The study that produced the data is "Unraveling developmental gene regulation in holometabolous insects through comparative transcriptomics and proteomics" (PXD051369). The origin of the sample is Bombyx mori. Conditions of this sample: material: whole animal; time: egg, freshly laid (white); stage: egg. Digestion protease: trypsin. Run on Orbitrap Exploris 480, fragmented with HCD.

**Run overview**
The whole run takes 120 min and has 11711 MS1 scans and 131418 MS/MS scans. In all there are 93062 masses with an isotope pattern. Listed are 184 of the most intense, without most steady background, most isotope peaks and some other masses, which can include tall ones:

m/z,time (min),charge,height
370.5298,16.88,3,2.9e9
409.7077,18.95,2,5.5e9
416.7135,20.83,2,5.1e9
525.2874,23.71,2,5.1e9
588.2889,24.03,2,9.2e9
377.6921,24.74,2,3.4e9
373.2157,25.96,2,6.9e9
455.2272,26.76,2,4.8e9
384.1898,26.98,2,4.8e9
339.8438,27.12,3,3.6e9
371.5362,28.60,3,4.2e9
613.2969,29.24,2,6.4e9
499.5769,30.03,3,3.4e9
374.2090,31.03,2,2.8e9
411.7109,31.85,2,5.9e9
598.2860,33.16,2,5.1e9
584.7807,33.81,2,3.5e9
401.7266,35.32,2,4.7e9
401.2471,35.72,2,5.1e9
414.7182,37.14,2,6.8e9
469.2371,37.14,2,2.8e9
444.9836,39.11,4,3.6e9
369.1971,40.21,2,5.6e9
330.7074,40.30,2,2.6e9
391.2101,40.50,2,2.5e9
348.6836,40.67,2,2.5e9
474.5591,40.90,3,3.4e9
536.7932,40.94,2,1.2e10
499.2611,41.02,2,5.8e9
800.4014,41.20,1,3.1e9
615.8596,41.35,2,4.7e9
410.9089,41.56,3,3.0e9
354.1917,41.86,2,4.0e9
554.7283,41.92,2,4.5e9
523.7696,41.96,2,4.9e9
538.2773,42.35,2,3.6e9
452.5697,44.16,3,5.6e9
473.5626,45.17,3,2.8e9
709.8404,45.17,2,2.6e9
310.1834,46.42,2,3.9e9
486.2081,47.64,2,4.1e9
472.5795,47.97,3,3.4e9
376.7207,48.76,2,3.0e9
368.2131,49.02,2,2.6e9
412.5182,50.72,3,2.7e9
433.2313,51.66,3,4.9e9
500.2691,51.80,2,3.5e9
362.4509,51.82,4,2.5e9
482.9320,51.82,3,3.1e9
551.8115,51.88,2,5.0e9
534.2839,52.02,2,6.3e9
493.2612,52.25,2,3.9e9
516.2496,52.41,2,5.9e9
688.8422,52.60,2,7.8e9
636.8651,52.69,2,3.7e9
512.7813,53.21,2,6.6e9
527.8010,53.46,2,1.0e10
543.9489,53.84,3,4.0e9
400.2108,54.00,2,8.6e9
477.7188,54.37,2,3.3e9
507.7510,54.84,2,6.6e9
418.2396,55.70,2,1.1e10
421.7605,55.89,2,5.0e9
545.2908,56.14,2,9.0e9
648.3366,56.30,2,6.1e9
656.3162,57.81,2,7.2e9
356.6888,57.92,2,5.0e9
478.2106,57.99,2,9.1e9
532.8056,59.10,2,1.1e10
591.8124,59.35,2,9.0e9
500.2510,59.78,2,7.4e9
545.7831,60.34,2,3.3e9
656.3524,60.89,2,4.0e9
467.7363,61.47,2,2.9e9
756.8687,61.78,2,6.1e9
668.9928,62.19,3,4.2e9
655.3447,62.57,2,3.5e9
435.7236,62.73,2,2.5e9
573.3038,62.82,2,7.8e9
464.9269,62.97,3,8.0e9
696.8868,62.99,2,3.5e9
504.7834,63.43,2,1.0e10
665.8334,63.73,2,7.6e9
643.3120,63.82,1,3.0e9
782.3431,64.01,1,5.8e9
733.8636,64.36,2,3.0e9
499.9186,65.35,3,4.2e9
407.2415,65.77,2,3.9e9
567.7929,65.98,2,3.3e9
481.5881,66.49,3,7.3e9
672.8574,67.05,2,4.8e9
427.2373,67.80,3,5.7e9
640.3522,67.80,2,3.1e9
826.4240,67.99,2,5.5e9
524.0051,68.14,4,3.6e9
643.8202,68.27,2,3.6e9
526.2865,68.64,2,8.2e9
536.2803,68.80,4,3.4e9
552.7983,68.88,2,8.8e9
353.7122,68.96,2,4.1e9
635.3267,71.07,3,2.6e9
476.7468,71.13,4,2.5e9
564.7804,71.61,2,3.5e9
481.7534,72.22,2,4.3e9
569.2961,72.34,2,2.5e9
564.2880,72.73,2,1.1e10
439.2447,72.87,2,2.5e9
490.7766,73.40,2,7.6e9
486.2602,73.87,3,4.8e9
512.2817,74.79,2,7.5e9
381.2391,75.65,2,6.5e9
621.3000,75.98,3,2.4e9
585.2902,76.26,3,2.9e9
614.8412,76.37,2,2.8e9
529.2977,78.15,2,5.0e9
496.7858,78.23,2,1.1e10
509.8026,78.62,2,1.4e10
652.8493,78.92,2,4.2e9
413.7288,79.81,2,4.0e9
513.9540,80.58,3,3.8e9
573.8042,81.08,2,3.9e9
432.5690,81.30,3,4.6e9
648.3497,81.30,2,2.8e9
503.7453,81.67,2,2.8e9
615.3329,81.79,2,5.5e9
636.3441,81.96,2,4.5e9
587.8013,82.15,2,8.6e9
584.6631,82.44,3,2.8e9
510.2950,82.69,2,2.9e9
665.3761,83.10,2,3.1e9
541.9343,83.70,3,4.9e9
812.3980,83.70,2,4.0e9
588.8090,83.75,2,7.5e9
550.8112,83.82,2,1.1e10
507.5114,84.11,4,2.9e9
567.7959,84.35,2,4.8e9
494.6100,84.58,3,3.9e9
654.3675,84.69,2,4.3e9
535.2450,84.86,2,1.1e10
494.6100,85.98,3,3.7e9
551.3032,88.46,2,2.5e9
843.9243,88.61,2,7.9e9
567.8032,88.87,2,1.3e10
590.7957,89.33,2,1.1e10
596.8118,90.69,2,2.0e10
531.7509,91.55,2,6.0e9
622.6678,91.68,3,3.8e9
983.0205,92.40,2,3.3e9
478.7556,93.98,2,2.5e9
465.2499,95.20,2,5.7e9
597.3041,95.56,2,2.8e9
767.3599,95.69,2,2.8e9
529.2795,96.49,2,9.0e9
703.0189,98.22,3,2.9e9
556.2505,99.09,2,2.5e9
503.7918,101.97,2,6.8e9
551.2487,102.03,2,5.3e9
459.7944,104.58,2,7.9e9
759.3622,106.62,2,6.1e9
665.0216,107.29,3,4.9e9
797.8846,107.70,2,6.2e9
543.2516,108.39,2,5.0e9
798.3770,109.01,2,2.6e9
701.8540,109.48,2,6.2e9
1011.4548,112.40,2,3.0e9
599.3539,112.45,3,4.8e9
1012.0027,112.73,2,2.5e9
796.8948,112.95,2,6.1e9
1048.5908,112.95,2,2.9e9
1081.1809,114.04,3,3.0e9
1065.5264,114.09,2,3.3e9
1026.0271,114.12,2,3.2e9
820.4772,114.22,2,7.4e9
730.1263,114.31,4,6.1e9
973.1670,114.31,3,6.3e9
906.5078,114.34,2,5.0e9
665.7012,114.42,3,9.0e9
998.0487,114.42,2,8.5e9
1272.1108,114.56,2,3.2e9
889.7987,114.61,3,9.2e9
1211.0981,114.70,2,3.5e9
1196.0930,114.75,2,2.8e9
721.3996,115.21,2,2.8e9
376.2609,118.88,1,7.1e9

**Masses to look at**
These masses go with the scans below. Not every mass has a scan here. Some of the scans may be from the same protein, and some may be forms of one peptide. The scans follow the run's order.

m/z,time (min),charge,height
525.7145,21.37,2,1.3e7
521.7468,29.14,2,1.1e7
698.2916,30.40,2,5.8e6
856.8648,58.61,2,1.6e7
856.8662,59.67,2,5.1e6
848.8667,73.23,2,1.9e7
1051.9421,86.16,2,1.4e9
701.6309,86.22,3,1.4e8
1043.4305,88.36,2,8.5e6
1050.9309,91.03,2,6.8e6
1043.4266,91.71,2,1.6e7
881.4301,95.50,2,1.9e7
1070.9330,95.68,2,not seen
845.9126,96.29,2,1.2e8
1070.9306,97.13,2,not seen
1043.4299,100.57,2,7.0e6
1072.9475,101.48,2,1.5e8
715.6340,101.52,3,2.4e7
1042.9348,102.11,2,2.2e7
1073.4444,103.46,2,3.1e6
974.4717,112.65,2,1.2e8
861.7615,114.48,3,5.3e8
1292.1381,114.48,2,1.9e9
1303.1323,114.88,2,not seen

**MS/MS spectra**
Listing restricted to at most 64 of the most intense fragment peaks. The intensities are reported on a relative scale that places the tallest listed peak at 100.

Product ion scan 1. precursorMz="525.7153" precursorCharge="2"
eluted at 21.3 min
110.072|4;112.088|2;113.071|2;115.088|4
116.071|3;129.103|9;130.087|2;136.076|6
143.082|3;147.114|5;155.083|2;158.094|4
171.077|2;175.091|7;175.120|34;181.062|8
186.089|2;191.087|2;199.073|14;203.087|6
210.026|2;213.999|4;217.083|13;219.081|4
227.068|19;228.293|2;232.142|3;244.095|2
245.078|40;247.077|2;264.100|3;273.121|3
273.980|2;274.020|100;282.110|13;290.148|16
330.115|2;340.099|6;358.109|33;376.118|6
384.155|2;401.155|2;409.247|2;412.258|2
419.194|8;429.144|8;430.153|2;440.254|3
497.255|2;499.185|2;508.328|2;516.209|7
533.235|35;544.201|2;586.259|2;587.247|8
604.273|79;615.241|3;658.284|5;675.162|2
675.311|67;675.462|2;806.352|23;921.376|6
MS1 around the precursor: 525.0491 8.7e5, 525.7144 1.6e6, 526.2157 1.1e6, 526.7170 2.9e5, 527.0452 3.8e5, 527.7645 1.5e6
ID: EDMAANEDR
Estimated confidence: confident, 99%
Protein: Low molecular mass lipoprotein PBMHP-6 (P09334)
Labelled peaks: 112.088 [imm R-NH3] | 115.088 [internal AA-CO] | 143.082 [internal AA] | 158.094 [y1-NH3] | 175.091 [internal MA-CO] | 175.120 [y1] | 186.089 [internal AN] | 203.087 [internal MA] | 217.083 [a2] | 219.081 [internal DM-CO] | 227.068 [b2-H2O] | 244.095 [internal NE] | 245.078 [b2] | 247.077 [internal DM] | 273.121 [y2-NH3] | 290.148 [y2] | 358.109 [b3-H2O] | 376.118 [b3] | 419.194 [y3] | 429.144 [b4-H2O] | 516.209 [y4-NH3] | 533.235 [y4] | 586.259 [y5-H2O] | 587.247 [y5-NH3] | 604.273 [y5] | 658.284 [y6-NH3] | 675.311 [y6] | 806.352 [y7] | 921.376 [y8]

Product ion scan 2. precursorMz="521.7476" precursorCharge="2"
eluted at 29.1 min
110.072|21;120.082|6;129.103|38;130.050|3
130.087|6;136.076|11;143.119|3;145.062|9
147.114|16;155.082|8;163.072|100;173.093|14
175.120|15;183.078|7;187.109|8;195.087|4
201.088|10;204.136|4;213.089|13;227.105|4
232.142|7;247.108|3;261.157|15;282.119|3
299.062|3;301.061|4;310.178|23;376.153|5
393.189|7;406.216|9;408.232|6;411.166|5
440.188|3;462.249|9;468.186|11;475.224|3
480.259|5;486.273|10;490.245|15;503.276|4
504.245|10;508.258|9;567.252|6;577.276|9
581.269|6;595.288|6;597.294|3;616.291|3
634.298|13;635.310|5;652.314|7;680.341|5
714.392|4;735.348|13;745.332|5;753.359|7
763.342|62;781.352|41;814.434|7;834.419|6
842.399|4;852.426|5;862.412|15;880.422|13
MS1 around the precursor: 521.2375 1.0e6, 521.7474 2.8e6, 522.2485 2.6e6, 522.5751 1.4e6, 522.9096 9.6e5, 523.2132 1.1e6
ID: EALGHSGEVSG
Estimated confidence: confident, 99%
Protein: Low molecular mass lipoprotein PBMHP-6 (P09334)
Labelled peaks: 110.072 [imm H] | 145.062 [y2-H2O] | 163.072 [y2] | 173.093 [a2] | 183.078 [b2-H2O] | 187.109 [internal VS] | 195.087 [internal GH] | 201.088 [b2] | 282.119 [internal GHS] | 411.166 [internal HSGE] | 475.224 [b10-H2O++] | 480.259 [a5] | 490.245 [b5-H2O] | 508.258 [b5] | 577.276 [b6-H2O] | 595.288 [b6] | 634.298 [b7-H2O] | 652.314 [b7] | 753.359 [a8] | 763.342 [b8-H2O] | 781.352 [b8] | 842.399 [y9] | 852.426 [a9] | 862.412 [b9-H2O] | 880.422 [b9]

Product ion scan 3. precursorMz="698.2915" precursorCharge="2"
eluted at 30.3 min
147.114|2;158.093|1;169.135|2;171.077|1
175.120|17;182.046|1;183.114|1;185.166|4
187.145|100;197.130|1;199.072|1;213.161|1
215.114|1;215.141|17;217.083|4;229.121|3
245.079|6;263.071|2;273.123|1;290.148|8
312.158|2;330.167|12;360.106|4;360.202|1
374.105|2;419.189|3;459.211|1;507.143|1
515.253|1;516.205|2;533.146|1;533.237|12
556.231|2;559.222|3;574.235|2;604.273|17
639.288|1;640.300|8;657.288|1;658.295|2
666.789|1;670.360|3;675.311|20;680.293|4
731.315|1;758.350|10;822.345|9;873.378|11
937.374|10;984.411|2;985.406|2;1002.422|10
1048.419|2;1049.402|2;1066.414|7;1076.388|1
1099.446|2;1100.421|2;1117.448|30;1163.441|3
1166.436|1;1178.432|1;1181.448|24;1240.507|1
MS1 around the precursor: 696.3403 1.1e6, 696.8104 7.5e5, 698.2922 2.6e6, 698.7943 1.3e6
Compared with scan 1, this peptide measures about 345.15 Da heavier. The peaks in common include that scan's y1, y2, y3, y4, y5 and y6.
ID: TLDEDM(+15.99)AANEDR
Estimated confidence: confident, 99%
Protein: Low molecular mass lipoprotein PBMHP-6 (P09334)
Labelled peaks: 158.093 [y1-NH3] | 175.120 [y1] | 187.145 [a2] | 197.130 [b2-H2O] | 215.141 [b2] | 217.083 [internal DE-CO] | 229.121 [internal LD] | 245.079 [internal DE] | 263.071 [internal DM(+15.99)] | 273.123 [y2-NH3] | 290.148 [y2] | 312.158 [b3-H2O] | 330.167 [b3] | 360.106 [internal DED] | 419.189 [y3] | 459.211 [b4] | 507.143 [internal DEDM(+15.99)] | 516.205 [y4-NH3] | 533.237 [y4] | 556.231 [b5-H2O] | 574.235 [b5] | 604.273 [y5] | 675.311 [y6] | 758.350 [y7-CH4SO] | 822.345 [y7] | 873.378 [y8-CH4SO] | 937.374 [y8] | 1002.422 [y9-CH4SO] | 1048.419 [y9-H2O] | 1049.402 [y9-NH3] | 1066.414 [y9] | 1117.448 [y10-CH4SO] | 1163.441 [y10-H2O] | 1181.448 [y10]

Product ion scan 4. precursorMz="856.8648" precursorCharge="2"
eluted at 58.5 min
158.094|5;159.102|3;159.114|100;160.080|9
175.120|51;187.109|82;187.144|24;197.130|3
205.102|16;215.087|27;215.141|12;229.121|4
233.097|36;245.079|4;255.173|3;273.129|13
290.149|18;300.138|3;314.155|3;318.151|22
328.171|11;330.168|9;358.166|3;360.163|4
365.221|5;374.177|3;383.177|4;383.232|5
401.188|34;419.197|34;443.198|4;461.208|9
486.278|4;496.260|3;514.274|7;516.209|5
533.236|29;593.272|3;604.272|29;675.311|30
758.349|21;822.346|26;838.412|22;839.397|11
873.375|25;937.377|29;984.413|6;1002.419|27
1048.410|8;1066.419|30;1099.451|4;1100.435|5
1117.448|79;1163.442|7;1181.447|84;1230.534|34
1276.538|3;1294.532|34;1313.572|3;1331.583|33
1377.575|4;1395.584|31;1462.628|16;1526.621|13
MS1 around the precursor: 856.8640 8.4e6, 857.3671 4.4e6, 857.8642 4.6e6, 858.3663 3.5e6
Relative to scan 3, the neutral mass is about 317.15 Da heavier. Recurring here: that scan's y2, y4, y5, y6, y7, y8, y9 and y10.
ID: SVMTLDEDM(+15.99)AANEDR
Estimated confidence: confident, 99%
Protein: Low molecular mass lipoprotein PBMHP-6 (P09334)
Labelled peaks: 158.094 [y1-NH3] | 159.114 [a2] | 175.120 [y1] | 187.109 [b2] | 187.144 [internal TL-CO] | 197.130 [internal TL-H2O] | 205.102 [internal MT-CO] | 215.087 [internal MT-H2O] | 215.141 [internal TL] | 229.121 [internal LD] | 233.097 [internal MT] | 245.079 [internal DE] | 290.149 [y2] | 300.138 [b3-H2O] | 318.151 [b3] | 330.168 [internal TLD] | 358.166 [internal LDE] | 401.188 [b4-H2O] | 419.197 [b4] | 461.208 [internal MTLD] | 514.274 [b5-H2O] | 516.209 [y4-NH3] | 533.236 [y4] | 604.272 [y5] | 675.311 [y6] | 758.349 [b7-H2O] | 822.346 [y7] | 873.375 [b8-H2O] | 937.377 [y8] | 1002.419 [y9-CH4SO] | 1048.410 [y9-H2O] | 1066.419 [y9] | 1117.448 [y10-CH4SO] | 1163.442 [y10-H2O] | 1181.447 [y10] | 1230.534 [y11-CH4SO] | 1276.538 [b12-H2O] | 1294.532 [b12] | 1331.583 [y12-CH4SO] | 1377.575 [y12-H2O] | 1395.584 [y12] | 1462.628 [y13-CH4SO] | 1526.621 [y13]

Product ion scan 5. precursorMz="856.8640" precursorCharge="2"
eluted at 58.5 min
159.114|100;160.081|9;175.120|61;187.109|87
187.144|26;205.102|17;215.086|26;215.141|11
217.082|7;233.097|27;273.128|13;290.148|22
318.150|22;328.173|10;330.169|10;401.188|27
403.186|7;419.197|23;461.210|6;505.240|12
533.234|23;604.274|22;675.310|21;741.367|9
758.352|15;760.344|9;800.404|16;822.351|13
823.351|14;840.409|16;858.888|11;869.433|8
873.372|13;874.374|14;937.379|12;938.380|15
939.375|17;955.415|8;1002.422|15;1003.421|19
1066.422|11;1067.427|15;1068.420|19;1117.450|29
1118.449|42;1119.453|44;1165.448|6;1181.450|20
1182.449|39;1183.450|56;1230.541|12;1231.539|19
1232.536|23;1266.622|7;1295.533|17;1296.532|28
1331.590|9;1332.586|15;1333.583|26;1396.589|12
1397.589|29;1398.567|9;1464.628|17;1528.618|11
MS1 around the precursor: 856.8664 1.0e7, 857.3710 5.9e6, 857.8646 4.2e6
Same precursor as scan 4 and at about the same time. Shared peaks include scan 4's y2, y4, y5, y6, y7, y8, y9 and y10.
ID: SVMTLDEDM(+15.99)AANEDR
Estimated confidence: confident, 98%
Protein: Low molecular mass lipoprotein PBMHP-6 (P09334)
Labelled peaks: 159.114 [a2] | 175.120 [y1] | 187.109 [b2] | 290.148 [y2] | 318.150 [b3] | 330.169 [internal TLD] | 401.188 [b4-H2O] | 419.197 [b4] | 461.210 [internal MTLD] | 533.234 [y4] | 604.274 [y5] | 675.310 [y6] | 758.352 [b7-H2O] | 822.351 [y7] | 873.372 [b8-H2O] | 874.374 [b8-H2O isotope] | 937.379 [y8] | 1002.422 [y9-CH4SO] | 1066.422 [y9] | 1067.427 [y9 isotope] | 1117.450 [y10-CH4SO] | 1181.450 [y10] | 1230.541 [y11-CH4SO] | 1331.590 [y12-CH4SO]

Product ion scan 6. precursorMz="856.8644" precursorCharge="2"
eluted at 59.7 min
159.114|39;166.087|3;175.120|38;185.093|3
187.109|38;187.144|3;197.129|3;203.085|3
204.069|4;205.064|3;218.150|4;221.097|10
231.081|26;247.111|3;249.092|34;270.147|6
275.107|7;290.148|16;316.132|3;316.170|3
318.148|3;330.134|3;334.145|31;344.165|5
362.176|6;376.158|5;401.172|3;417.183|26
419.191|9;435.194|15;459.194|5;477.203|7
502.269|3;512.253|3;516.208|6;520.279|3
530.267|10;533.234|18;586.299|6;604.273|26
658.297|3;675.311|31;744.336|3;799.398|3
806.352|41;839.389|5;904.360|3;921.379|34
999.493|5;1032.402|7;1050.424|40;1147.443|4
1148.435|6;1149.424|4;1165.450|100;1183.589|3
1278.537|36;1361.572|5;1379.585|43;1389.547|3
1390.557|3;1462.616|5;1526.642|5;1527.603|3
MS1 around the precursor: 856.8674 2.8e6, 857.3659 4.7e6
Same precursor as scan 4. A modification may sit on another residue here, which would move the fragments between the two sites. Shared peaks include that scan's b2, y1, y2, y4, y5 and y6.
ID: SVM(+15.99)TLDEDMAANEDR
Estimated confidence: confident, 99%
Protein: Low molecular mass lipoprotein PBMHP-6 (P09334)
Labelled peaks: 159.114 [a2] | 175.120 [y1] | 187.109 [b2] | 203.085 [internal MA] | 221.097 [internal M(+15.99)T-CO] | 231.081 [internal M(+15.99)T-H2O] | 247.111 [internal VM(+15.99)] | 249.092 [internal M(+15.99)T] | 270.147 [b3-CH4SO] | 290.148 [y2] | 316.132 [b3-H2O] | 334.145 [b3] | 344.165 [internal M(+15.99)TL-H2O] | 362.176 [internal M(+15.99)TL] | 417.183 [b4-H2O] | 419.191 [y3] | 435.194 [b4] | 477.203 [internal M(+15.99)TLD] | 516.208 [y4-NH3] | 530.267 [b5-H2O] | 533.234 [y4] | 604.273 [y5] | 675.311 [y6] | 806.352 [y7] | 904.360 [y8-NH3] | 921.379 [y8] | 1050.424 [y9] | 1147.443 [y10-H2O] | 1165.450 [y10] | 1278.537 [y11] | 1361.572 [y12-H2O] | 1379.585 [y12] | 1462.616 [y13-CH4SO]

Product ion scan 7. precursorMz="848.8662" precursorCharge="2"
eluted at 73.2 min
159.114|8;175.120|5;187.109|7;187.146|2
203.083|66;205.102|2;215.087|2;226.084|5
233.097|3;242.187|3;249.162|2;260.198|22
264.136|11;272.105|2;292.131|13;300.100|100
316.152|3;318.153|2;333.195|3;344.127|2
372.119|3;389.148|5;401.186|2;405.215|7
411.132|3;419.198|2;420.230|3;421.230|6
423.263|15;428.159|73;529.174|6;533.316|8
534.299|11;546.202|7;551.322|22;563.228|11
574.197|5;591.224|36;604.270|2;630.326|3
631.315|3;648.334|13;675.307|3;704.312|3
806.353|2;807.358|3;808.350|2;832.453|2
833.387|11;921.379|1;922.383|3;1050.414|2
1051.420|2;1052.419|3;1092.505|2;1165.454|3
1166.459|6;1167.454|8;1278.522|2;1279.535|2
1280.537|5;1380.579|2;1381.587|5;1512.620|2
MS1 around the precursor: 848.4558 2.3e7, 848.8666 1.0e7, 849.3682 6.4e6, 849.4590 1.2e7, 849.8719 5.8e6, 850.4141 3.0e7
Relative to scan 5, the neutral mass is about 16.00 Da lighter. Shared peaks include that scan's b2, b3, b4, y1, y5 and y6. Moved by the same mass: scan 5's y7 to 806.353, y8 to 921.379, y9 to 1050.414, y10 to 1165.454.
ID: SVMTLDEDMAANEDR
Estimated confidence: probable, 90%
Protein: Low molecular mass lipoprotein PBMHP-6 (P09334)
Labelled peaks: 159.114 [a2] | 175.120 [y1] | 187.109 [b2] | 318.153 [b3] | 401.186 [b4-H2O] | 419.198 [b4] | 604.270 [y5] | 675.307 [y6] | 806.353 [y7] | 921.379 [y8] | 1050.414 [y9] | 1051.420 [y9 isotope] | 1052.419 [y9 2nd isotope] | 1165.454 [y10] | 1278.522 [b12] | 1279.535 [b12 isotope]

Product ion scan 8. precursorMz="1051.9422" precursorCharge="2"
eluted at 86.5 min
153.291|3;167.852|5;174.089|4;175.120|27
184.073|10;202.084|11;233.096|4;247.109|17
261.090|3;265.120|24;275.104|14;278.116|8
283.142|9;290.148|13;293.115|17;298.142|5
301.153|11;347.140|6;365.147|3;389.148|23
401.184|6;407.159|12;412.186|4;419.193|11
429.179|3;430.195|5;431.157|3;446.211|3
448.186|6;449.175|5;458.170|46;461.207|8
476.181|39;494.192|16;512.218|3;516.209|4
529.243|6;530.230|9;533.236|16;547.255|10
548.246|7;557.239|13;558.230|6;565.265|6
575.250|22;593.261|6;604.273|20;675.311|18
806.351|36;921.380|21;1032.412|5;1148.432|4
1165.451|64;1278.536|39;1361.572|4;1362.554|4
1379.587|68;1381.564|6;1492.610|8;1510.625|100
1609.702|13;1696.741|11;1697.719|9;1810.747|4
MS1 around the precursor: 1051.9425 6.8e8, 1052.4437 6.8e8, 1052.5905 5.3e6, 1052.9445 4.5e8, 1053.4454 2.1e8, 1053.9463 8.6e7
Against scan 7, the neutral mass is about 406.15 Da heavier. Recurring here: that scan's y1, y5, y6, y7, y8 and y10. Moved by the same mass: that scan's b2 to 593.261 (b5 here).
ID: EYNSVMTLDEDMAANEDR
Estimated confidence: confident, 99%
Protein: Low molecular mass lipoprotein PBMHP-6 (P09334)
Labelled peaks: 174.089 [internal NS-CO] | 175.120 [y1] | 184.073 [internal NS-H2O] | 202.084 [internal NS] | 233.096 [internal MT] | 265.120 [a2] | 275.104 [b2-H2O] | 278.116 [internal YN] | 283.142 [internal NSV-H2O] | 290.148 [y2] | 293.115 [b2] | 301.153 [internal NSV] | 347.140 [internal YNS-H2O] | 365.147 [internal YNS] | 389.148 [b3-H2O] | 401.184 [y3-H2O] | 407.159 [b3] | 419.193 [y3] | 461.207 [internal MTLD] | 476.181 [b4-H2O] | 494.192 [b4] | 516.209 [y4-NH3] | 533.236 [y4] | 565.265 [a5] | 575.250 [b5-H2O] | 593.261 [b5] | 604.273 [y5] | 675.311 [y6] | 806.351 [y7] | 921.380 [y8] | 1032.412 [y9-H2O] | 1148.432 [y10-NH3] | 1165.451 [y10] | 1278.536 [y11] | 1361.572 [y12-H2O] | 1362.554 [y12-NH3] | 1379.587 [y12] | 1492.610 [y13-H2O] | 1510.625 [y13] | 1609.702 [y14] | 1696.741 [y15]

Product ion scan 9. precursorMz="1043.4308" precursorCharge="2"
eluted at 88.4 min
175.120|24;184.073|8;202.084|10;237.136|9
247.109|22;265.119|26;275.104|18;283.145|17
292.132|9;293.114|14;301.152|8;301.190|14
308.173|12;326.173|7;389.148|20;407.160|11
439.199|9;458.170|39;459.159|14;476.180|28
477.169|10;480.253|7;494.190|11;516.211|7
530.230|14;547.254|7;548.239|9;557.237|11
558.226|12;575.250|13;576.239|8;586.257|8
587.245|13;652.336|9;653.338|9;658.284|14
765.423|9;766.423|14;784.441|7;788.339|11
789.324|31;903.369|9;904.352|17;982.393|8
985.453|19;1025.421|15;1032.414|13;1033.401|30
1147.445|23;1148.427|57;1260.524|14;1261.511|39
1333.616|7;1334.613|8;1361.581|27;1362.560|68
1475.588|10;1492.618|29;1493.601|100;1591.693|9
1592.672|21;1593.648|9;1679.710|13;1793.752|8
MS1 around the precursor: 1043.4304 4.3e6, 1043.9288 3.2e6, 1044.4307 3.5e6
Compared with scan 8, the neutral mass is about 17.02 Da lighter. The peaks in common include that scan's b2, b3, b4 and y1. Shifted by that mass: scan 8's y4 to 516.211, y5 to 587.245, y6 to 658.284, y7 to 789.324, y8 to 904.352.
ID: EYNSVMTLDEDMAAN(-17.03)EDR
Estimated confidence: likely, 70%
Other contenders: another sequence or form, unlikely, 30%
Protein: Low molecular mass lipoprotein PBMHP-6 (P09334), if the peptide is right
Labelled peaks: 175.120 [y1] | 184.073 [internal NS-H2O] | 202.084 [internal NS] | 265.119 [a2] | 275.104 [b2-H2O] | 283.145 [internal NSV-H2O] | 293.114 [b2] | 301.152 [internal NSV] | 389.148 [b3-H2O] | 407.160 [b3] | 476.180 [b4-H2O] | 477.169 [b4-NH3] | 494.190 [b4] | 516.211 [y4] | 575.250 [b5-H2O] | 576.239 [b5-NH3] | 587.245 [y5] | 658.284 [y6] | 789.324 [y7] | 904.352 [y8] | 1033.401 [y9] | 1148.427 [y10] | 1261.511 [y11] | 1362.560 [y12] | 1475.588 [y13-H2O] | 1493.601 [y13] | 1592.672 [y14] | 1679.710 [y15] | 1793.752 [y16]

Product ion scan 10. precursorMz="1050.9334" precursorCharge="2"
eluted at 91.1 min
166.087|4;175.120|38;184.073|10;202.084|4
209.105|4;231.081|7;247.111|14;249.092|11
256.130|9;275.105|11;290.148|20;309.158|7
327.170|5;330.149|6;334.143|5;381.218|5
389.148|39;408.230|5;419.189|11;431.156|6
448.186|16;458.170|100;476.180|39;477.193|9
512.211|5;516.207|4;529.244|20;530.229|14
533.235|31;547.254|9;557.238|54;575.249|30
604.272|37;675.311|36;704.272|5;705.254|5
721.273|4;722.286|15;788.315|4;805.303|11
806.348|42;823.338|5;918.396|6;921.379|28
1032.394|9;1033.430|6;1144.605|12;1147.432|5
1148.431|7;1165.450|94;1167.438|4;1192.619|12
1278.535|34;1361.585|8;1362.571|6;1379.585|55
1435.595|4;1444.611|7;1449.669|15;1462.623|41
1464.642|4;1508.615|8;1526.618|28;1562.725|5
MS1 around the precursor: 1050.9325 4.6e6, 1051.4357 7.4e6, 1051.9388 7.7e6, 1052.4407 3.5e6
Compared with scan 8, the neutral mass is about 2.02 Da lighter. The peaks in common include that scan's y4, y5, y6, y7, y8, y10, y11 and y12.
ID: (-18.01)-EYNSVM(+15.99)TLDEDMAANEDR
Estimated confidence: likely, 75%
Other contenders: another sequence or form, unlikely, 25%
Protein: Low molecular mass lipoprotein PBMHP-6 (P09334), if the peptide is right
Labelled peaks: 175.120 [y1] | 184.073 [internal NS-H2O] | 202.084 [internal NS] | 231.081 [internal M(+15.99)T-H2O] | 247.111 [a2] | 249.092 [internal M(+15.99)T] | 275.105 [b2] | 290.148 [y2] | 334.143 [internal SVM(+15.99)] | 389.148 [b3] | 419.189 [y3] | 448.186 [a4] | 458.170 [b4-H2O] | 476.180 [b4] | 516.207 [y4-NH3] | 533.235 [y4] | 547.254 [a5] | 557.238 [b5-H2O] | 575.249 [b5] | 604.272 [y5] | 675.311 [y6] | 704.272 [b6-H2O] | 705.254 [b6-NH3] | 722.286 [b6] | 806.348 [y7] | 823.338 [b7] | 921.379 [y8] | 1033.430 [b9-H2O] | 1147.432 [y10-H2O] | 1148.431 [y10-NH3] | 1165.450 [y10] | 1278.535 [y11] | 1379.585 [y12] | 1462.623 [y13-CH4SO] | 1508.615 [y13-H2O] | 1526.618 [y13]

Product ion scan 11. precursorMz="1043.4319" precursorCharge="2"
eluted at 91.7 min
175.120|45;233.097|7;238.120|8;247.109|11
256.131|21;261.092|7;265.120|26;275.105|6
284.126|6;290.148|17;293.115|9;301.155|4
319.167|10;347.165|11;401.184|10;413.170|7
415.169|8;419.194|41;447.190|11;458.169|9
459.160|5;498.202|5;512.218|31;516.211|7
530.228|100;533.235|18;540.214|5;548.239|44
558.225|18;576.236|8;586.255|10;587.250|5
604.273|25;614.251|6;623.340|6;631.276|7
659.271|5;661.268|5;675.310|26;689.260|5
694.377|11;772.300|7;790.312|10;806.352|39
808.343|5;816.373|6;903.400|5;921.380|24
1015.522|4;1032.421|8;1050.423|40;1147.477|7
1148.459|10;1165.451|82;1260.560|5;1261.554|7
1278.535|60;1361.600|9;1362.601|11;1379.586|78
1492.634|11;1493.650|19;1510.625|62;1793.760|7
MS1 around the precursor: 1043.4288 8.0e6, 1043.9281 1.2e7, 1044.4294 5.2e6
Compared with scan 8, the neutral mass is about 17.02 Da lighter. The peaks in common include that scan's y5, y6, y7, y8, y10, y11, y12 and y13. Shifted by that mass: that scan's b5 to 576.236.
ID: EYN(-17.03)SVMTLDEDMAANEDR
Estimated confidence: likely, 75%
Other contenders: another sequence or form, unlikely, 25%
Protein: Low molecular mass lipoprotein PBMHP-6 (P09334), if the peptide is right
Labelled peaks: 175.120 [y1] | 233.097 [internal MT] | 265.120 [a2] | 275.105 [b2-H2O] | 284.126 [internal N(-17.03)SV] | 290.148 [y2] | 293.115 [b2] | 401.184 [y3-H2O] | 415.169 [internal N(-17.03)SVM] | 419.194 [y3] | 447.190 [internal YN(-17.03)SV] | 516.211 [y4-NH3] | 533.235 [y4] | 548.239 [a5] | 558.225 [b5-H2O] | 576.236 [b5] | 587.250 [y5-NH3] | 604.273 [y5] | 675.310 [y6] | 689.260 [b6-H2O] | 790.312 [b7-H2O] | 806.352 [y7] | 903.400 [b8-H2O] | 921.380 [y8] | 1032.421 [y9-H2O] | 1050.423 [y9] | 1147.477 [b10-H2O] | 1148.459 [b10-NH3] | 1165.451 [y10] | 1278.535 [y11] | 1379.586 [y12] | 1510.625 [y13] | 1793.760 [y16]

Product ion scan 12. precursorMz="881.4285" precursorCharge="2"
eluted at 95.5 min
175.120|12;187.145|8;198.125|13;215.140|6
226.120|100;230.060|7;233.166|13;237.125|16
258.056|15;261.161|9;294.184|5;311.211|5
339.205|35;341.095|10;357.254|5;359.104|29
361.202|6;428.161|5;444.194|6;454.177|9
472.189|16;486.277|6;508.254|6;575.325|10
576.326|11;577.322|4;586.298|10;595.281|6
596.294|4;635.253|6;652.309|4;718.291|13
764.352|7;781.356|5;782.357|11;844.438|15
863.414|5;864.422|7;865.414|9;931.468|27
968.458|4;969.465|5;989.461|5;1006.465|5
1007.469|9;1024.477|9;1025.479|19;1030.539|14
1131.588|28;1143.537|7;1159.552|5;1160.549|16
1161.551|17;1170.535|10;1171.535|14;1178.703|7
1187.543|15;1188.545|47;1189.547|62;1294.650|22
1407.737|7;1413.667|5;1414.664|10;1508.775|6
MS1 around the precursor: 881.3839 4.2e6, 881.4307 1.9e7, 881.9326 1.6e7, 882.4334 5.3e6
Relative to scan 2, the neutral mass is about 719.36 Da heavier. Recurring here: that scan's b5, b6, b7 and b8.
ID: EALGHSGEVSGYPQLFA
Estimated confidence: probable, 90%
Protein: Low molecular mass lipoprotein PBMHP-6 (P09334)
Labelled peaks: 237.125 [y2] | 508.254 [b5] | 575.325 [y5] | 595.281 [b6] | 652.309 [b7] | 781.356 [b8] | 864.422 [y8-H2O] | 865.414 [y8-NH3] | 1006.465 [b11-H2O] | 1024.477 [b11] | 1159.552 [a12] | 1187.543 [b12]

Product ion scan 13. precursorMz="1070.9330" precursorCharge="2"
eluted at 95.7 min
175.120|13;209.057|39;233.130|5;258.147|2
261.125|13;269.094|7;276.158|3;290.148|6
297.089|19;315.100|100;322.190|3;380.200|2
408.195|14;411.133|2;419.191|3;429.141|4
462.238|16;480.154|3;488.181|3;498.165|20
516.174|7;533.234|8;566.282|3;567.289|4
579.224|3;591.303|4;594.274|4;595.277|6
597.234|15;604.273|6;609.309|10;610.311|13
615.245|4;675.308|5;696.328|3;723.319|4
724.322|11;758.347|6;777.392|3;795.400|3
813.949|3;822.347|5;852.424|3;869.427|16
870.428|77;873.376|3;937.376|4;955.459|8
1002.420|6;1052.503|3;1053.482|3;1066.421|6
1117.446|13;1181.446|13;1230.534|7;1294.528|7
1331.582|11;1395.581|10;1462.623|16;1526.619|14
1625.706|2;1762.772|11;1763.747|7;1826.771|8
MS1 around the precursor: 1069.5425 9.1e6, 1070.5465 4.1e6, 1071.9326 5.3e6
Relative to scan 8, the neutral mass is about 37.98 Da heavier. Recurring here: that scan's y1, y2, y3, y4, y5 and y6.
ID: EYNSVMTLDEDM(+15.99)AANEDR plus a sodium ion in place of a proton (+21.982 Da), site not determined
Estimated confidence: probable, 90%
Protein: Low molecular mass lipoprotein PBMHP-6 (P09334)
Labelled peaks: 175.120 [y1] | 290.148 [y2] | 297.089 [b2-H2O] | 315.100 [b2] | 411.133 [b3-H2O] | 419.191 [y3] | 429.141 [b3] | 488.181 [a4] | 498.165 [b4-H2O] | 516.174 [b4] | 533.234 [y4] | 597.234 [b5-H2O] | 604.273 [y5] | 615.245 [b5] | 675.308 [y6] | 758.347 [y7-CH4SO] | 822.347 [y7] | 873.376 [y8-CH4SO] | 937.376 [y8] | 1002.420 [y9-CH4SO] | 1066.421 [y9] | 1117.446 [y10-CH4SO] | 1181.446 [y10] | 1230.534 [y11-CH4SO] | 1294.528 [y11] | 1331.582 [y12-CH4SO] | 1395.581 [y12] | 1462.623 [y13-CH4SO] | 1526.619 [y13] | 1625.706 [y14] | 1762.772 [y16-CH4SO] | 1826.771 [y16]

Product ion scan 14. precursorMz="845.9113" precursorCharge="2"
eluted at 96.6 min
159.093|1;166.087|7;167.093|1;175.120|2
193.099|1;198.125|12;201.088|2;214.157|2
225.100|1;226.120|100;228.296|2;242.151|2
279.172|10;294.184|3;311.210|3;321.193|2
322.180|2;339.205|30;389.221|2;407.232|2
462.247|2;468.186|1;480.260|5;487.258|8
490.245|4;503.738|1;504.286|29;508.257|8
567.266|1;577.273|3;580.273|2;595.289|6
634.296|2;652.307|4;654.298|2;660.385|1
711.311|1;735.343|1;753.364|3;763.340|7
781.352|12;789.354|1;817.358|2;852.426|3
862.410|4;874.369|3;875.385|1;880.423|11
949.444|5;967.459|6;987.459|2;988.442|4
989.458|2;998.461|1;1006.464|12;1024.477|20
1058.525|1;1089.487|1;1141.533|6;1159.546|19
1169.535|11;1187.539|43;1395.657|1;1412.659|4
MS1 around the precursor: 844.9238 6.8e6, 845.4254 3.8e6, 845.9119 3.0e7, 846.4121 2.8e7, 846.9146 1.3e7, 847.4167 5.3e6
Against scan 12, this peptide measures about 71.03 Da lighter. Recurring here: scan 12's b5, b6, b7, b8, b11 and b12. Moved by the same mass: scan 12's y2 to 166.087 (y1 here), y5 to 504.286 (y4 here).
ID: EALGHSGEVSGYPQLF
Estimated confidence: confident, 99%
Protein: Low molecular mass lipoprotein PBMHP-6 (P09334)
Labelled peaks: 166.087 [y1] | 167.093 [y1 isotope] | 198.125 [internal PQ-CO] | 201.088 [b2] | 214.157 [internal QL-CO] | 225.100 [internal HS] | 226.120 [internal PQ] | 242.151 [internal QL] | 279.172 [y2] | 339.205 [internal PQL] | 389.221 [y3-H2O] | 407.232 [y3] | 480.260 [a5] | 487.258 [y4-NH3] | 490.245 [b5-H2O] | 503.738 [b11-H2O++] | 504.286 [y4] | 508.257 [b5] | 577.273 [b6-H2O] | 595.289 [b6] | 634.296 [b7-H2O] | 652.307 [b7] | 763.340 [b8-H2O] | 781.352 [b8] | 852.426 [a9] | 862.410 [b9-H2O] | 880.423 [b9] | 949.444 [b10-H2O] | 967.459 [b10] | 1006.464 [b11-H2O] | 1024.477 [b11] | 1159.546 [a12] | 1169.535 [b12-H2O] | 1187.539 [b12] | 1412.659 [b14]

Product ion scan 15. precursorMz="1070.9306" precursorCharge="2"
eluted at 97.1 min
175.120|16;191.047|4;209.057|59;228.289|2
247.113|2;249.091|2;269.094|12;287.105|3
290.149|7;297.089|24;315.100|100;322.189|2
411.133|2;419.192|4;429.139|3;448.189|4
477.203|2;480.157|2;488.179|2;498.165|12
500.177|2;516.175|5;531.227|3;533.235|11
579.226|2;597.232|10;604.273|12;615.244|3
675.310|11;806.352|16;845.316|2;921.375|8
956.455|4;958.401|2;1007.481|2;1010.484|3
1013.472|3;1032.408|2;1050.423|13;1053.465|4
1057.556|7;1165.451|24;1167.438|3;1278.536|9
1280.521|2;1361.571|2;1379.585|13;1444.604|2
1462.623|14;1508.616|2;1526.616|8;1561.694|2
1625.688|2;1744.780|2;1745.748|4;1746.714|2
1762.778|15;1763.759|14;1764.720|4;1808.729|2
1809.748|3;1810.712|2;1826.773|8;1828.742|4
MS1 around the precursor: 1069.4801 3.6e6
The same precursor as scan 13. A modification may sit on another residue here, which would move the fragments between the two sites. The peaks in common include scan 13's y2, y3, y4, y5, y6, y13, y14 and y16.
ID: EYNSVM(+15.99)TLDEDMAANEDR + a sodium ion in place of a proton (+21.982 Da) (site open)
Estimated confidence: probable, 90%
Protein: Low molecular mass lipoprotein PBMHP-6 (P09334)
Labelled peaks: 175.120 [y1] | 247.113 [internal VM(+15.99)] | 249.091 [internal M(+15.99)T] | 287.105 [a2] | 290.149 [y2] | 297.089 [b2-H2O] | 315.100 [b2] | 411.133 [b3-H2O] | 419.192 [y3] | 429.139 [b3] | 448.189 [internal NSVM(+15.99)] | 477.203 [internal M(+15.99)TLD] | 488.179 [a4] | 498.165 [b4-H2O] | 516.175 [b4] | 533.235 [y4] | 597.232 [b5-H2O] | 604.273 [y5] | 615.244 [b5] | 675.310 [y6] | 806.352 [y7] | 845.316 [b7-H2O] | 921.375 [y8] | 958.401 [b8-H2O] | 1032.408 [y9-H2O] | 1050.423 [y9] | 1165.451 [y10] | 1278.536 [y11] | 1361.571 [y12-H2O] | 1379.585 [y12] | 1462.623 [y13-CH4SO] | 1508.616 [y13-H2O] | 1526.616 [y13] | 1561.694 [y14-CH4SO] | 1625.688 [y14] | 1762.778 [y16-CH4SO] | 1809.748 [y16-NH3] | 1826.773 [y16]

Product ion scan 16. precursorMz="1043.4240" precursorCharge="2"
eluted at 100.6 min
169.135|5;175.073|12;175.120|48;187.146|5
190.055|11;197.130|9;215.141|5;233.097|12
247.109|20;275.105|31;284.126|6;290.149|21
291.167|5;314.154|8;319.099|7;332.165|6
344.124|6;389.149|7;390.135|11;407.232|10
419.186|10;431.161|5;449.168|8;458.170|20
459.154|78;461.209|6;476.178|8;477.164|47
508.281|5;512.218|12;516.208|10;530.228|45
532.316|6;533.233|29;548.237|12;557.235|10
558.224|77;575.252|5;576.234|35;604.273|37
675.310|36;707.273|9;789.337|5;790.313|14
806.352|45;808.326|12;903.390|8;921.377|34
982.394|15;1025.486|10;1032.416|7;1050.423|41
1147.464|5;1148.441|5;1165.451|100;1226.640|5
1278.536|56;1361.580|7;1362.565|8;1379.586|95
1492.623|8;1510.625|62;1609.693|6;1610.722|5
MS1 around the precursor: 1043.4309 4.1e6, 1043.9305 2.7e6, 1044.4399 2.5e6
Compared with scan 8, the neutral mass is about 17.04 Da lighter. Shared peaks include scan 8's y6, y7, y8, y10, y11, y12, y13 and y14. Moved by the same mass: scan 8's b4 to 477.164, b5 to 576.234.
ID: EYN(-17.03)SVMTLDEDMAANEDR
Estimated confidence: likely, 70%
Other contenders: another sequence or form, unlikely, 30%
Protein: Low molecular mass lipoprotein PBMHP-6 (P09334), if the peptide is right
Labelled peaks: 175.120 [y1] | 187.146 [internal TL-CO] | 197.130 [internal TL-H2O] | 215.141 [internal TL] | 233.097 [internal MT] | 275.105 [b2-H2O] | 284.126 [internal N(-17.03)SV] | 290.149 [y2] | 314.154 [internal VMT-H2O] | 332.165 [internal VMT] | 389.149 [internal DMAA] | 390.135 [b3] | 449.168 [a4] | 459.154 [b4-H2O] | 461.209 [internal MTLD] | 477.164 [b4] | 516.208 [y4-NH3] | 533.233 [y4] | 548.237 [a5] | 558.224 [b5-H2O] | 576.234 [b5] | 604.273 [y5] | 675.310 [y6] | 707.273 [b6] | 790.313 [b7-H2O] | 806.352 [y7] | 808.326 [b7] | 903.390 [b8-H2O] | 921.377 [y8] | 1032.416 [y9-H2O] | 1050.423 [y9] | 1147.464 [b10-H2O] | 1165.451 [y10] | 1278.536 [y11] | 1361.580 [y12-H2O] | 1362.565 [y12-NH3] | 1379.586 [y12] | 1492.623 [y13-H2O] | 1510.625 [y13] | 1609.693 [y14]

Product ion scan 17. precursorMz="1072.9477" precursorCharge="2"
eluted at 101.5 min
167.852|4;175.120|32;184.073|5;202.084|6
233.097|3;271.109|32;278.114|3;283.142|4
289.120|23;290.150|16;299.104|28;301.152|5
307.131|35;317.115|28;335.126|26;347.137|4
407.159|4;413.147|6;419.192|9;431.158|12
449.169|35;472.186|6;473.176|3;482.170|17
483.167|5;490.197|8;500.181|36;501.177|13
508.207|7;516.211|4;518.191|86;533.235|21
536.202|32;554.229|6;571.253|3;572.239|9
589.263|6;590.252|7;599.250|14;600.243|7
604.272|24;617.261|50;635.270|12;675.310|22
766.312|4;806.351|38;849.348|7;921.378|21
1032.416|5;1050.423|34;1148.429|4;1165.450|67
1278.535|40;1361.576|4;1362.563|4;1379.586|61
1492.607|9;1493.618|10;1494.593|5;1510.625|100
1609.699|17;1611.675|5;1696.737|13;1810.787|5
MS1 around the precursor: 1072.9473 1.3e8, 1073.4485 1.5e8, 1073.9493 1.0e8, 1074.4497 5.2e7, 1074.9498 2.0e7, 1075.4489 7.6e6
Relative to scan 8, the neutral mass is about 42.01 Da heavier. Recurring here: scan 8's y7, y8, y10, y11, y12, y13, y14 and y15. Moved by the same mass: scan 8's b2 to 335.126, b3 to 449.169, b4 to 536.202, b5 to 635.270.
ID: (+42.01)-EYNSVMTLDEDMAANEDR
Estimated confidence: probable, 85%
Other contenders: another sequence or form, unlikely, 15%
Protein: Low molecular mass lipoprotein PBMHP-6 (P09334)
Labelled peaks: 175.120 [y1] | 184.073 [internal NS-H2O] | 202.084 [internal NS] | 233.097 [internal MT] | 278.114 [internal YN] | 283.142 [internal NSV-H2O] | 290.150 [y2] | 301.152 [internal NSV] | 307.131 [a2] | 317.115 [b2-H2O] | 335.126 [b2] | 419.192 [y3] | 431.158 [b3-H2O] | 449.169 [b3] | 508.207 [a4] | 516.211 [y4-NH3] | 518.191 [b4-H2O] | 533.235 [y4] | 536.202 [b4] | 604.272 [y5] | 617.261 [b5-H2O] | 635.270 [b5] | 675.310 [y6] | 766.312 [b6] | 806.351 [y7] | 849.348 [b7-H2O] | 921.378 [y8] | 1032.416 [y9-H2O] | 1050.423 [y9] | 1148.429 [y10-NH3] | 1165.450 [y10] | 1278.535 [y11] | 1361.576 [y12-H2O] | 1362.563 [y12-NH3] | 1379.586 [y12] | 1492.607 [y13-H2O] | 1493.618 [y13-H2O isotope] | 1510.625 [y13] | 1609.699 [y14] | 1696.737 [y15]

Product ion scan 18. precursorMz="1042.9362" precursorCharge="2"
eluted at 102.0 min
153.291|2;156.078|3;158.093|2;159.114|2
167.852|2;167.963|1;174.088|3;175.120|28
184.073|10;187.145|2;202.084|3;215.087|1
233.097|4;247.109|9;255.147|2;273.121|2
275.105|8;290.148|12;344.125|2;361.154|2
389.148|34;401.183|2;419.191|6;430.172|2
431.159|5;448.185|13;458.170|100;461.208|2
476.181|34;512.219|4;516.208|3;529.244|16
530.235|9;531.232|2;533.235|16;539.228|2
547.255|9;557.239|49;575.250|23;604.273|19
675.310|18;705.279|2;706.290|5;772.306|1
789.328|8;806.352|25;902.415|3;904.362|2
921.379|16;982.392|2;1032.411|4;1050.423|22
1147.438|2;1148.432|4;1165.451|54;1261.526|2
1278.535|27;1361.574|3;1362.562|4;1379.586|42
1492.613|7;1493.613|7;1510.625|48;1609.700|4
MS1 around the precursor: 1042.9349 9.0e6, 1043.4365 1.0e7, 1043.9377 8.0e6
Relative to scan 8, this peptide measures about 18.01 Da lighter. The peaks in common include that scan's y6, y7, y8, y10, y11, y12, y13 and y14. Shifted by that mass: scan 8's b2 to 275.105, b3 to 389.148, b4 to 476.181, b5 to 575.250.
ID: (-18.01)-EYNSVMTLDEDMAANEDR
Estimated confidence: likely, 75%
Other contenders: another sequence or form, unlikely, 25%
Protein: Low molecular mass lipoprotein PBMHP-6 (P09334), if the peptide is right
Labelled peaks: 158.093 [y1-NH3] | 174.088 [internal NS-CO] | 175.120 [y1] | 184.073 [internal NS-H2O] | 202.084 [internal NS] | 215.087 [internal MT-H2O] | 233.097 [internal MT] | 247.109 [a2] | 273.121 [y2-NH3] | 275.105 [b2] | 290.148 [y2] | 361.154 [a3] | 389.148 [b3] | 401.183 [y3-H2O] | 419.191 [y3] | 448.185 [a4] | 458.170 [b4-H2O] | 461.208 [internal MTLD] | 476.181 [b4] | 516.208 [y4-NH3] | 533.235 [y4] | 547.255 [a5] | 557.239 [b5-H2O] | 575.250 [b5] | 604.273 [y5] | 675.310 [y6] | 706.290 [b6] | 789.328 [b7-H2O] | 806.352 [y7] | 902.415 [b8-H2O] | 921.379 [y8] | 1032.411 [y9-H2O] | 1050.423 [y9] | 1147.438 [y10-H2O] | 1148.432 [y10-NH3] | 1165.451 [y10] | 1278.535 [y11] | 1361.574 [y12-H2O] | 1362.562 [y12-NH3] | 1379.586 [y12] | 1492.613 [y13-H2O] | 1493.613 [y13-H2O isotope] | 1510.625 [y13] | 1609.700 [y14]

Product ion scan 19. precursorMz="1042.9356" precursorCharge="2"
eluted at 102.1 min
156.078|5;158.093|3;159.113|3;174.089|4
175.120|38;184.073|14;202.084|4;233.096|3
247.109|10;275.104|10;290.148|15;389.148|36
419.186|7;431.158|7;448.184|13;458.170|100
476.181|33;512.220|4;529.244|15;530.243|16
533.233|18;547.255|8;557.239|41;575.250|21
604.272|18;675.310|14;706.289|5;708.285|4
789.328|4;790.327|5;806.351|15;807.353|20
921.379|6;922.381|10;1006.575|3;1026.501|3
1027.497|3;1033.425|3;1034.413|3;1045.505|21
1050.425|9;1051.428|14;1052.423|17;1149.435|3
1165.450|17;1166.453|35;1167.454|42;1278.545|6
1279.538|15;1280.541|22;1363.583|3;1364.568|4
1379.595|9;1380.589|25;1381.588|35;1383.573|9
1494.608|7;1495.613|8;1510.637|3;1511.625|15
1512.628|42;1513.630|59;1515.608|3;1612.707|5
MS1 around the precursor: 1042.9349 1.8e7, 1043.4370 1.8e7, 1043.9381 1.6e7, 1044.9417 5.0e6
Compared with scan 8, this peptide measures about 18.01 Da lighter. Shared peaks include scan 8's y5, y6, y7, y8, y10, y11, y12 and y13. Shifted by that mass: scan 8's b2 to 275.104, b3 to 389.148, b4 to 476.181, b5 to 575.250.
ID: (-18.01)-EYNSVMTLDEDMAANEDR
Estimated confidence: likely, 75%
Other contenders: another sequence or form, unlikely, 25%
Protein: Low molecular mass lipoprotein PBMHP-6 (P09334), if the peptide is right
Labelled peaks: 158.093 [y1-NH3] | 174.089 [internal NS-CO] | 175.120 [y1] | 184.073 [internal NS-H2O] | 202.084 [internal NS] | 233.096 [internal MT] | 247.109 [a2] | 275.104 [b2] | 290.148 [y2] | 389.148 [b3] | 448.184 [a4] | 458.170 [b4-H2O] | 476.181 [b4] | 533.233 [y4] | 547.255 [a5] | 557.239 [b5-H2O] | 575.250 [b5] | 604.272 [y5] | 675.310 [y6] | 706.289 [b6] | 789.328 [b7-H2O] | 806.351 [y7] | 921.379 [y8] | 1050.425 [y9] | 1165.450 [y10] | 1278.545 [y11] | 1379.595 [y12] | 1510.637 [y13]

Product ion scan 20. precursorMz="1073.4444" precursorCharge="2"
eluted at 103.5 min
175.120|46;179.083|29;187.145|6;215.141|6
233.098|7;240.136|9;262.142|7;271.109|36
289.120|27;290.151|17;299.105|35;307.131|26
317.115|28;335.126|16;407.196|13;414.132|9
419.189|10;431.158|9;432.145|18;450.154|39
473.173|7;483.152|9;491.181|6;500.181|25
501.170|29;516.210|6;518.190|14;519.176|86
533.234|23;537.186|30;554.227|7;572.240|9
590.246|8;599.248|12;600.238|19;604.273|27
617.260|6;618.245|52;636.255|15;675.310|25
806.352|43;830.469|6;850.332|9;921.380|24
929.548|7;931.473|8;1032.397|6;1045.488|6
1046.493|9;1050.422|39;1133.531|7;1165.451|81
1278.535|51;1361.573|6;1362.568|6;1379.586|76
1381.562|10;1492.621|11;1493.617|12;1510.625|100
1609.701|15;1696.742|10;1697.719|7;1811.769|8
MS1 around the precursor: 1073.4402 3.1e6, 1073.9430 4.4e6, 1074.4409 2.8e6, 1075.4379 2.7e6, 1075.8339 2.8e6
Against scan 8, this peptide measures about 43.00 Da heavier. The peaks in common include scan 8's y7, y8, y10, y11, y12, y13, y14 and y15.
ID: (+43.01)-EYNSVMTLDEDMAANEDR
Estimated confidence: likely, 65%
Other contenders: another sequence or form, unlikely, 35%
Protein: Low molecular mass lipoprotein PBMHP-6 (P09334), if the peptide is right
Labelled peaks: 175.120 [y1] | 187.145 [internal TL-CO] | 215.141 [internal TL] | 233.098 [internal MT] | 290.151 [y2] | 419.189 [y3] | 516.210 [y4-NH3] | 533.234 [y4] | 604.273 [y5] | 675.310 [y6] | 806.352 [y7] | 921.380 [y8] | 1050.422 [y9] | 1165.451 [y10] | 1278.535 [y11] | 1361.573 [y12-H2O] | 1362.568 [y12-NH3] | 1379.586 [y12] | 1492.621 [y13-H2O] | 1493.617 [y13-H2O isotope] | 1510.625 [y13] | 1609.701 [y14] | 1696.742 [y15]

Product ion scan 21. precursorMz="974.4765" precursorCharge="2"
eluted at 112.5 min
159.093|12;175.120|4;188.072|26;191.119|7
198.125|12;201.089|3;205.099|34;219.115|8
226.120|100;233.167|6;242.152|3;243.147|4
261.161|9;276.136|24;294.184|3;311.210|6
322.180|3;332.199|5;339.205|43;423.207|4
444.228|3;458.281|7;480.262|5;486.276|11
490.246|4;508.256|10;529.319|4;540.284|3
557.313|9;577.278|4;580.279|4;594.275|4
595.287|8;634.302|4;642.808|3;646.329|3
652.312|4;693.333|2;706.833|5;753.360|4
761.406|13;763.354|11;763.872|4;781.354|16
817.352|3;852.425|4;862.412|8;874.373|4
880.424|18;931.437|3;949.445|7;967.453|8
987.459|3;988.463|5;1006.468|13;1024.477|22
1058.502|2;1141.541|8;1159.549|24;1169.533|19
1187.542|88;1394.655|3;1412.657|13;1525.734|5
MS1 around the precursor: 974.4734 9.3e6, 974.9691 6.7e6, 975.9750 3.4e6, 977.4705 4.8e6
Relative to scan 12, the neutral mass is about 186.10 Da heavier. The peaks in common include that scan's b5, b6, b7, b8, b11 and b12. Moved by the same mass: scan 12's y5 to 761.406 (y6 here).
ID: EALGHSGEVSGYPQLFAW
Estimated confidence: probable, 90%
Protein: Low molecular mass lipoprotein PBMHP-6 (P09334)
Labelled peaks: 159.093 [imm W] | 191.119 [internal FA-CO] | 198.125 [internal PQ-CO] | 201.089 [b2] | 205.099 [y1] | 219.115 [internal FA] | 226.120 [internal PQ] | 233.167 [internal LF-CO] | 242.152 [internal QL] | 261.161 [internal LF] | 276.136 [y2] | 332.199 [internal LFA] | 339.205 [internal PQL] | 423.207 [y3] | 480.262 [a5] | 486.276 [internal PQLF] | 490.246 [b5-H2O] | 508.256 [b5] | 557.313 [internal PQLFA] | 577.278 [b6-H2O] | 594.275 [b12++] | 595.287 [b6] | 634.302 [b7-H2O] | 642.808 [b13++] | 652.312 [b7] | 706.833 [b14++] | 753.360 [a8] | 761.406 [y6] | 781.354 [b8] | 852.425 [a9] | 862.412 [b9-H2O] | 880.424 [b9] | 949.445 [b10-H2O] | 967.453 [b10] | 1006.468 [b11-H2O] | 1024.477 [b11] | 1159.549 [a12] | 1169.533 [b12-H2O] | 1187.542 [b12] | 1394.655 [b14-H2O] | 1412.657 [b14] | 1525.734 [b15]

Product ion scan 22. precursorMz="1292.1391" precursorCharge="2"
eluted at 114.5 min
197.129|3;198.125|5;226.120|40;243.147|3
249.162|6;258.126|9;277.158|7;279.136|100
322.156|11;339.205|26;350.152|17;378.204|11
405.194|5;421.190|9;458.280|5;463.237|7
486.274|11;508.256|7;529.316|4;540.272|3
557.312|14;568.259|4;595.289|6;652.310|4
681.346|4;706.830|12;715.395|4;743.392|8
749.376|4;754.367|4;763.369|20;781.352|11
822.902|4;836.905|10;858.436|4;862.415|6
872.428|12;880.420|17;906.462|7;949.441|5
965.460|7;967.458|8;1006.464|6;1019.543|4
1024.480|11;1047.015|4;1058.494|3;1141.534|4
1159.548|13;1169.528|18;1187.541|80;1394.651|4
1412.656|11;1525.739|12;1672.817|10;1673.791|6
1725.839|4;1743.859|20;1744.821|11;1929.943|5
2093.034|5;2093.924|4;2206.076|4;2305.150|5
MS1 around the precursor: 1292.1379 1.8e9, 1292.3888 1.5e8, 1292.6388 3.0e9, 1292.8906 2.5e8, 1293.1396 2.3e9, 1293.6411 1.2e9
Compared with scan 21, the neutral mass is about 635.33 Da heavier. Recurring here: scan 21's b8, b9, b10, b11, b12, b14, b14++ and b15.
ID: EALGHSGEVSGYPQLFAWYIVPY
Estimated confidence: confident, 99%
Protein: Low molecular mass lipoprotein PBMHP-6 (P09334)
Labelled peaks: 197.129 [internal VP] | 198.125 [internal PQ-CO] | 226.120 [internal PQ] | 249.162 [internal YI-CO] | 258.126 [internal AW] | 277.158 [internal YI] | 279.136 [y2] | 322.156 [internal WY-CO] | 339.205 [internal PQL] | 350.152 [internal WY] | 378.204 [y3] | 405.194 [internal FAW] | 421.190 [internal AWY] | 463.237 [internal WYI] | 486.274 [internal PQLF] | 508.256 [b5] | 557.312 [internal PQLFA] | 568.259 [internal FAWY] | 595.289 [b6] | 652.310 [b7] | 706.830 [b14++] | 743.392 [internal PQLFAW] | 754.367 [b15-H2O++] | 763.369 [b15++] | 781.352 [b8] | 836.905 [b16++] | 862.415 [b9-H2O] | 872.428 [b17++] | 880.420 [b9] | 949.441 [b10-H2O] | 965.460 [b18++] | 967.458 [b10] | 1006.464 [b11-H2O] | 1024.480 [b11] | 1159.548 [a12] | 1169.528 [b12-H2O] | 1187.541 [b12] | 1394.651 [b14-H2O] | 1412.656 [b14] | 1525.739 [b15] | 1672.817 [b16] | 1725.839 [b17-H2O] | 1743.859 [b17] | 1929.943 [b18] | 2206.076 [b20] | 2305.150 [b21]

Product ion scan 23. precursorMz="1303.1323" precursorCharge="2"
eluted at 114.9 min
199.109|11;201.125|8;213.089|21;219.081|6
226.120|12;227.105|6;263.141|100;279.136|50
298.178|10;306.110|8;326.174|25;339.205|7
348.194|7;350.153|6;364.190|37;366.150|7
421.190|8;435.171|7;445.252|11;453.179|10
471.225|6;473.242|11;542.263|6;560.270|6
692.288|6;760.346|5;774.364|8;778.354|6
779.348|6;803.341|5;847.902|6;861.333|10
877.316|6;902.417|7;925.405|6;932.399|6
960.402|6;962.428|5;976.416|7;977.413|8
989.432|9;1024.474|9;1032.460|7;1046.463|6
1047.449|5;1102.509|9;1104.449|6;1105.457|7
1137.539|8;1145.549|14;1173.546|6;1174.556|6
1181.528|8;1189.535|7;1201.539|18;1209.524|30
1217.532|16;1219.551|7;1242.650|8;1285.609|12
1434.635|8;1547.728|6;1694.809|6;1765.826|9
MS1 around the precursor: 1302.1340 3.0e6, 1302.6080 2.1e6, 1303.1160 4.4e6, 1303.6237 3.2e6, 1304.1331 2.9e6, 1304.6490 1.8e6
ID: EALGHSGEVSGYPQLFAWYIVPY plus a sodium ion in place of a proton (+21.982 Da), site not determined
Estimated confidence: possible, 40%
Other contenders: another sequence or form, possible, 60%
Protein: Low molecular mass lipoprotein PBMHP-6 (P09334), if the peptide is right
Labelled peaks: 279.136 [y2] | 339.205 [internal PQL] | 421.190 [internal AWY] | 774.364 [b15++] | 803.341 [b8] | 847.902 [b16++] | 902.417 [b9] | 989.432 [b10] | 1046.463 [b11] | 1181.528 [a12] | 1209.524 [b12] | 1434.635 [b14] | 1547.728 [b15] | 1694.809 [b16] | 1765.826 [b17]

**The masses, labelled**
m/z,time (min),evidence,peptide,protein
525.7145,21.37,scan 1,EDMAANEDR,Low molecular mass lipoprotein PBMHP-6 (P09334)
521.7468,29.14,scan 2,EALGHSGEVSG,Low molecular mass lipoprotein PBMHP-6 (P09334)
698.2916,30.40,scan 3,TLDEDM(+15.99)AANEDR,Low molecular mass lipoprotein PBMHP-6 (P09334)
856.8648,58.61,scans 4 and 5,SVMTLDEDM(+15.99)AANEDR,Low molecular mass lipoprotein PBMHP-6 (P09334)
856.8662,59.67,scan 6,SVM(+15.99)TLDEDMAANEDR,Low molecular mass lipoprotein PBMHP-6 (P09334)
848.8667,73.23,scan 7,SVMTLDEDMAANEDR,Low molecular mass lipoprotein PBMHP-6 (P09334)
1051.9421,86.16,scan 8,EYNSVMTLDEDMAANEDR,Low molecular mass lipoprotein PBMHP-6 (P09334)
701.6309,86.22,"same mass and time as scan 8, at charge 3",EYNSVMTLDEDMAANEDR,Low molecular mass lipoprotein PBMHP-6 (P09334)
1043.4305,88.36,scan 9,EYNSVMTLDEDMAAN(-17.03)EDR (uncertain),"Low molecular mass lipoprotein PBMHP-6 (P09334), if the peptide is right"
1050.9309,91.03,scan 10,(-18.01)-EYNSVM(+15.99)TLDEDMAANEDR (uncertain),"Low molecular mass lipoprotein PBMHP-6 (P09334), if the peptide is right"
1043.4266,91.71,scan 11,EYN(-17.03)SVMTLDEDMAANEDR (uncertain),"Low molecular mass lipoprotein PBMHP-6 (P09334), if the peptide is right"
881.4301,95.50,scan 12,EALGHSGEVSGYPQLFA,Low molecular mass lipoprotein PBMHP-6 (P09334)
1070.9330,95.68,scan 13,"EYNSVMTLDEDM(+15.99)AANEDR plus a sodium ion in place of a proton (+21.982 Da), site not determined",Low molecular mass lipoprotein PBMHP-6 (P09334)
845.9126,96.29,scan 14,EALGHSGEVSGYPQLF,Low molecular mass lipoprotein PBMHP-6 (P09334)
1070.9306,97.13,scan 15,"EYNSVM(+15.99)TLDEDMAANEDR, carrying a sodium ion in place of a proton (+21.982 Da) at an undetermined site",Low molecular mass lipoprotein PBMHP-6 (P09334)
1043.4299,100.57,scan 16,EYN(-17.03)SVMTLDEDMAANEDR (uncertain),"Low molecular mass lipoprotein PBMHP-6 (P09334), if the peptide is right"
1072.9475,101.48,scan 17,(+42.01)-EYNSVMTLDEDMAANEDR,Low molecular mass lipoprotein PBMHP-6 (P09334)
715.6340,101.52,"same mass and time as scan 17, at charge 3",(+42.01)-EYNSVMTLDEDMAANEDR,Low molecular mass lipoprotein PBMHP-6 (P09334)
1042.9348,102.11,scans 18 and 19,(-18.01)-EYNSVMTLDEDMAANEDR (uncertain),"Low molecular mass lipoprotein PBMHP-6 (P09334), if the peptide is right"
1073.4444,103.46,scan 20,(+43.01)-EYNSVMTLDEDMAANEDR (uncertain),"Low molecular mass lipoprotein PBMHP-6 (P09334), if the peptide is right"
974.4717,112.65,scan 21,EALGHSGEVSGYPQLFAW,Low molecular mass lipoprotein PBMHP-6 (P09334)
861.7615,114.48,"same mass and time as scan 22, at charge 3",EALGHSGEVSGYPQLFAWYIVPY,Low molecular mass lipoprotein PBMHP-6 (P09334)
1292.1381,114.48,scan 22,EALGHSGEVSGYPQLFAWYIVPY,Low molecular mass lipoprotein PBMHP-6 (P09334)
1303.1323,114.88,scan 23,"EALGHSGEVSGYPQLFAWYIVPY plus a sodium ion in place of a proton (+21.982 Da), site not determined (only a guess)","Low molecular mass lipoprotein PBMHP-6 (P09334), if the peptide is right"

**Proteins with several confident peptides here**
- Scans 1, 2, 3, 4, 5, 6, 7, 8, 12, 13, 14, 15, 17, 21 and 22: 9 peptides of Low molecular mass lipoprotein PBMHP-6 (P09334). These scans cover residues 216-256 of its 256 residues. Scans 9, 10, 11, 16, 18, 19, 20 and 23 may belong here too.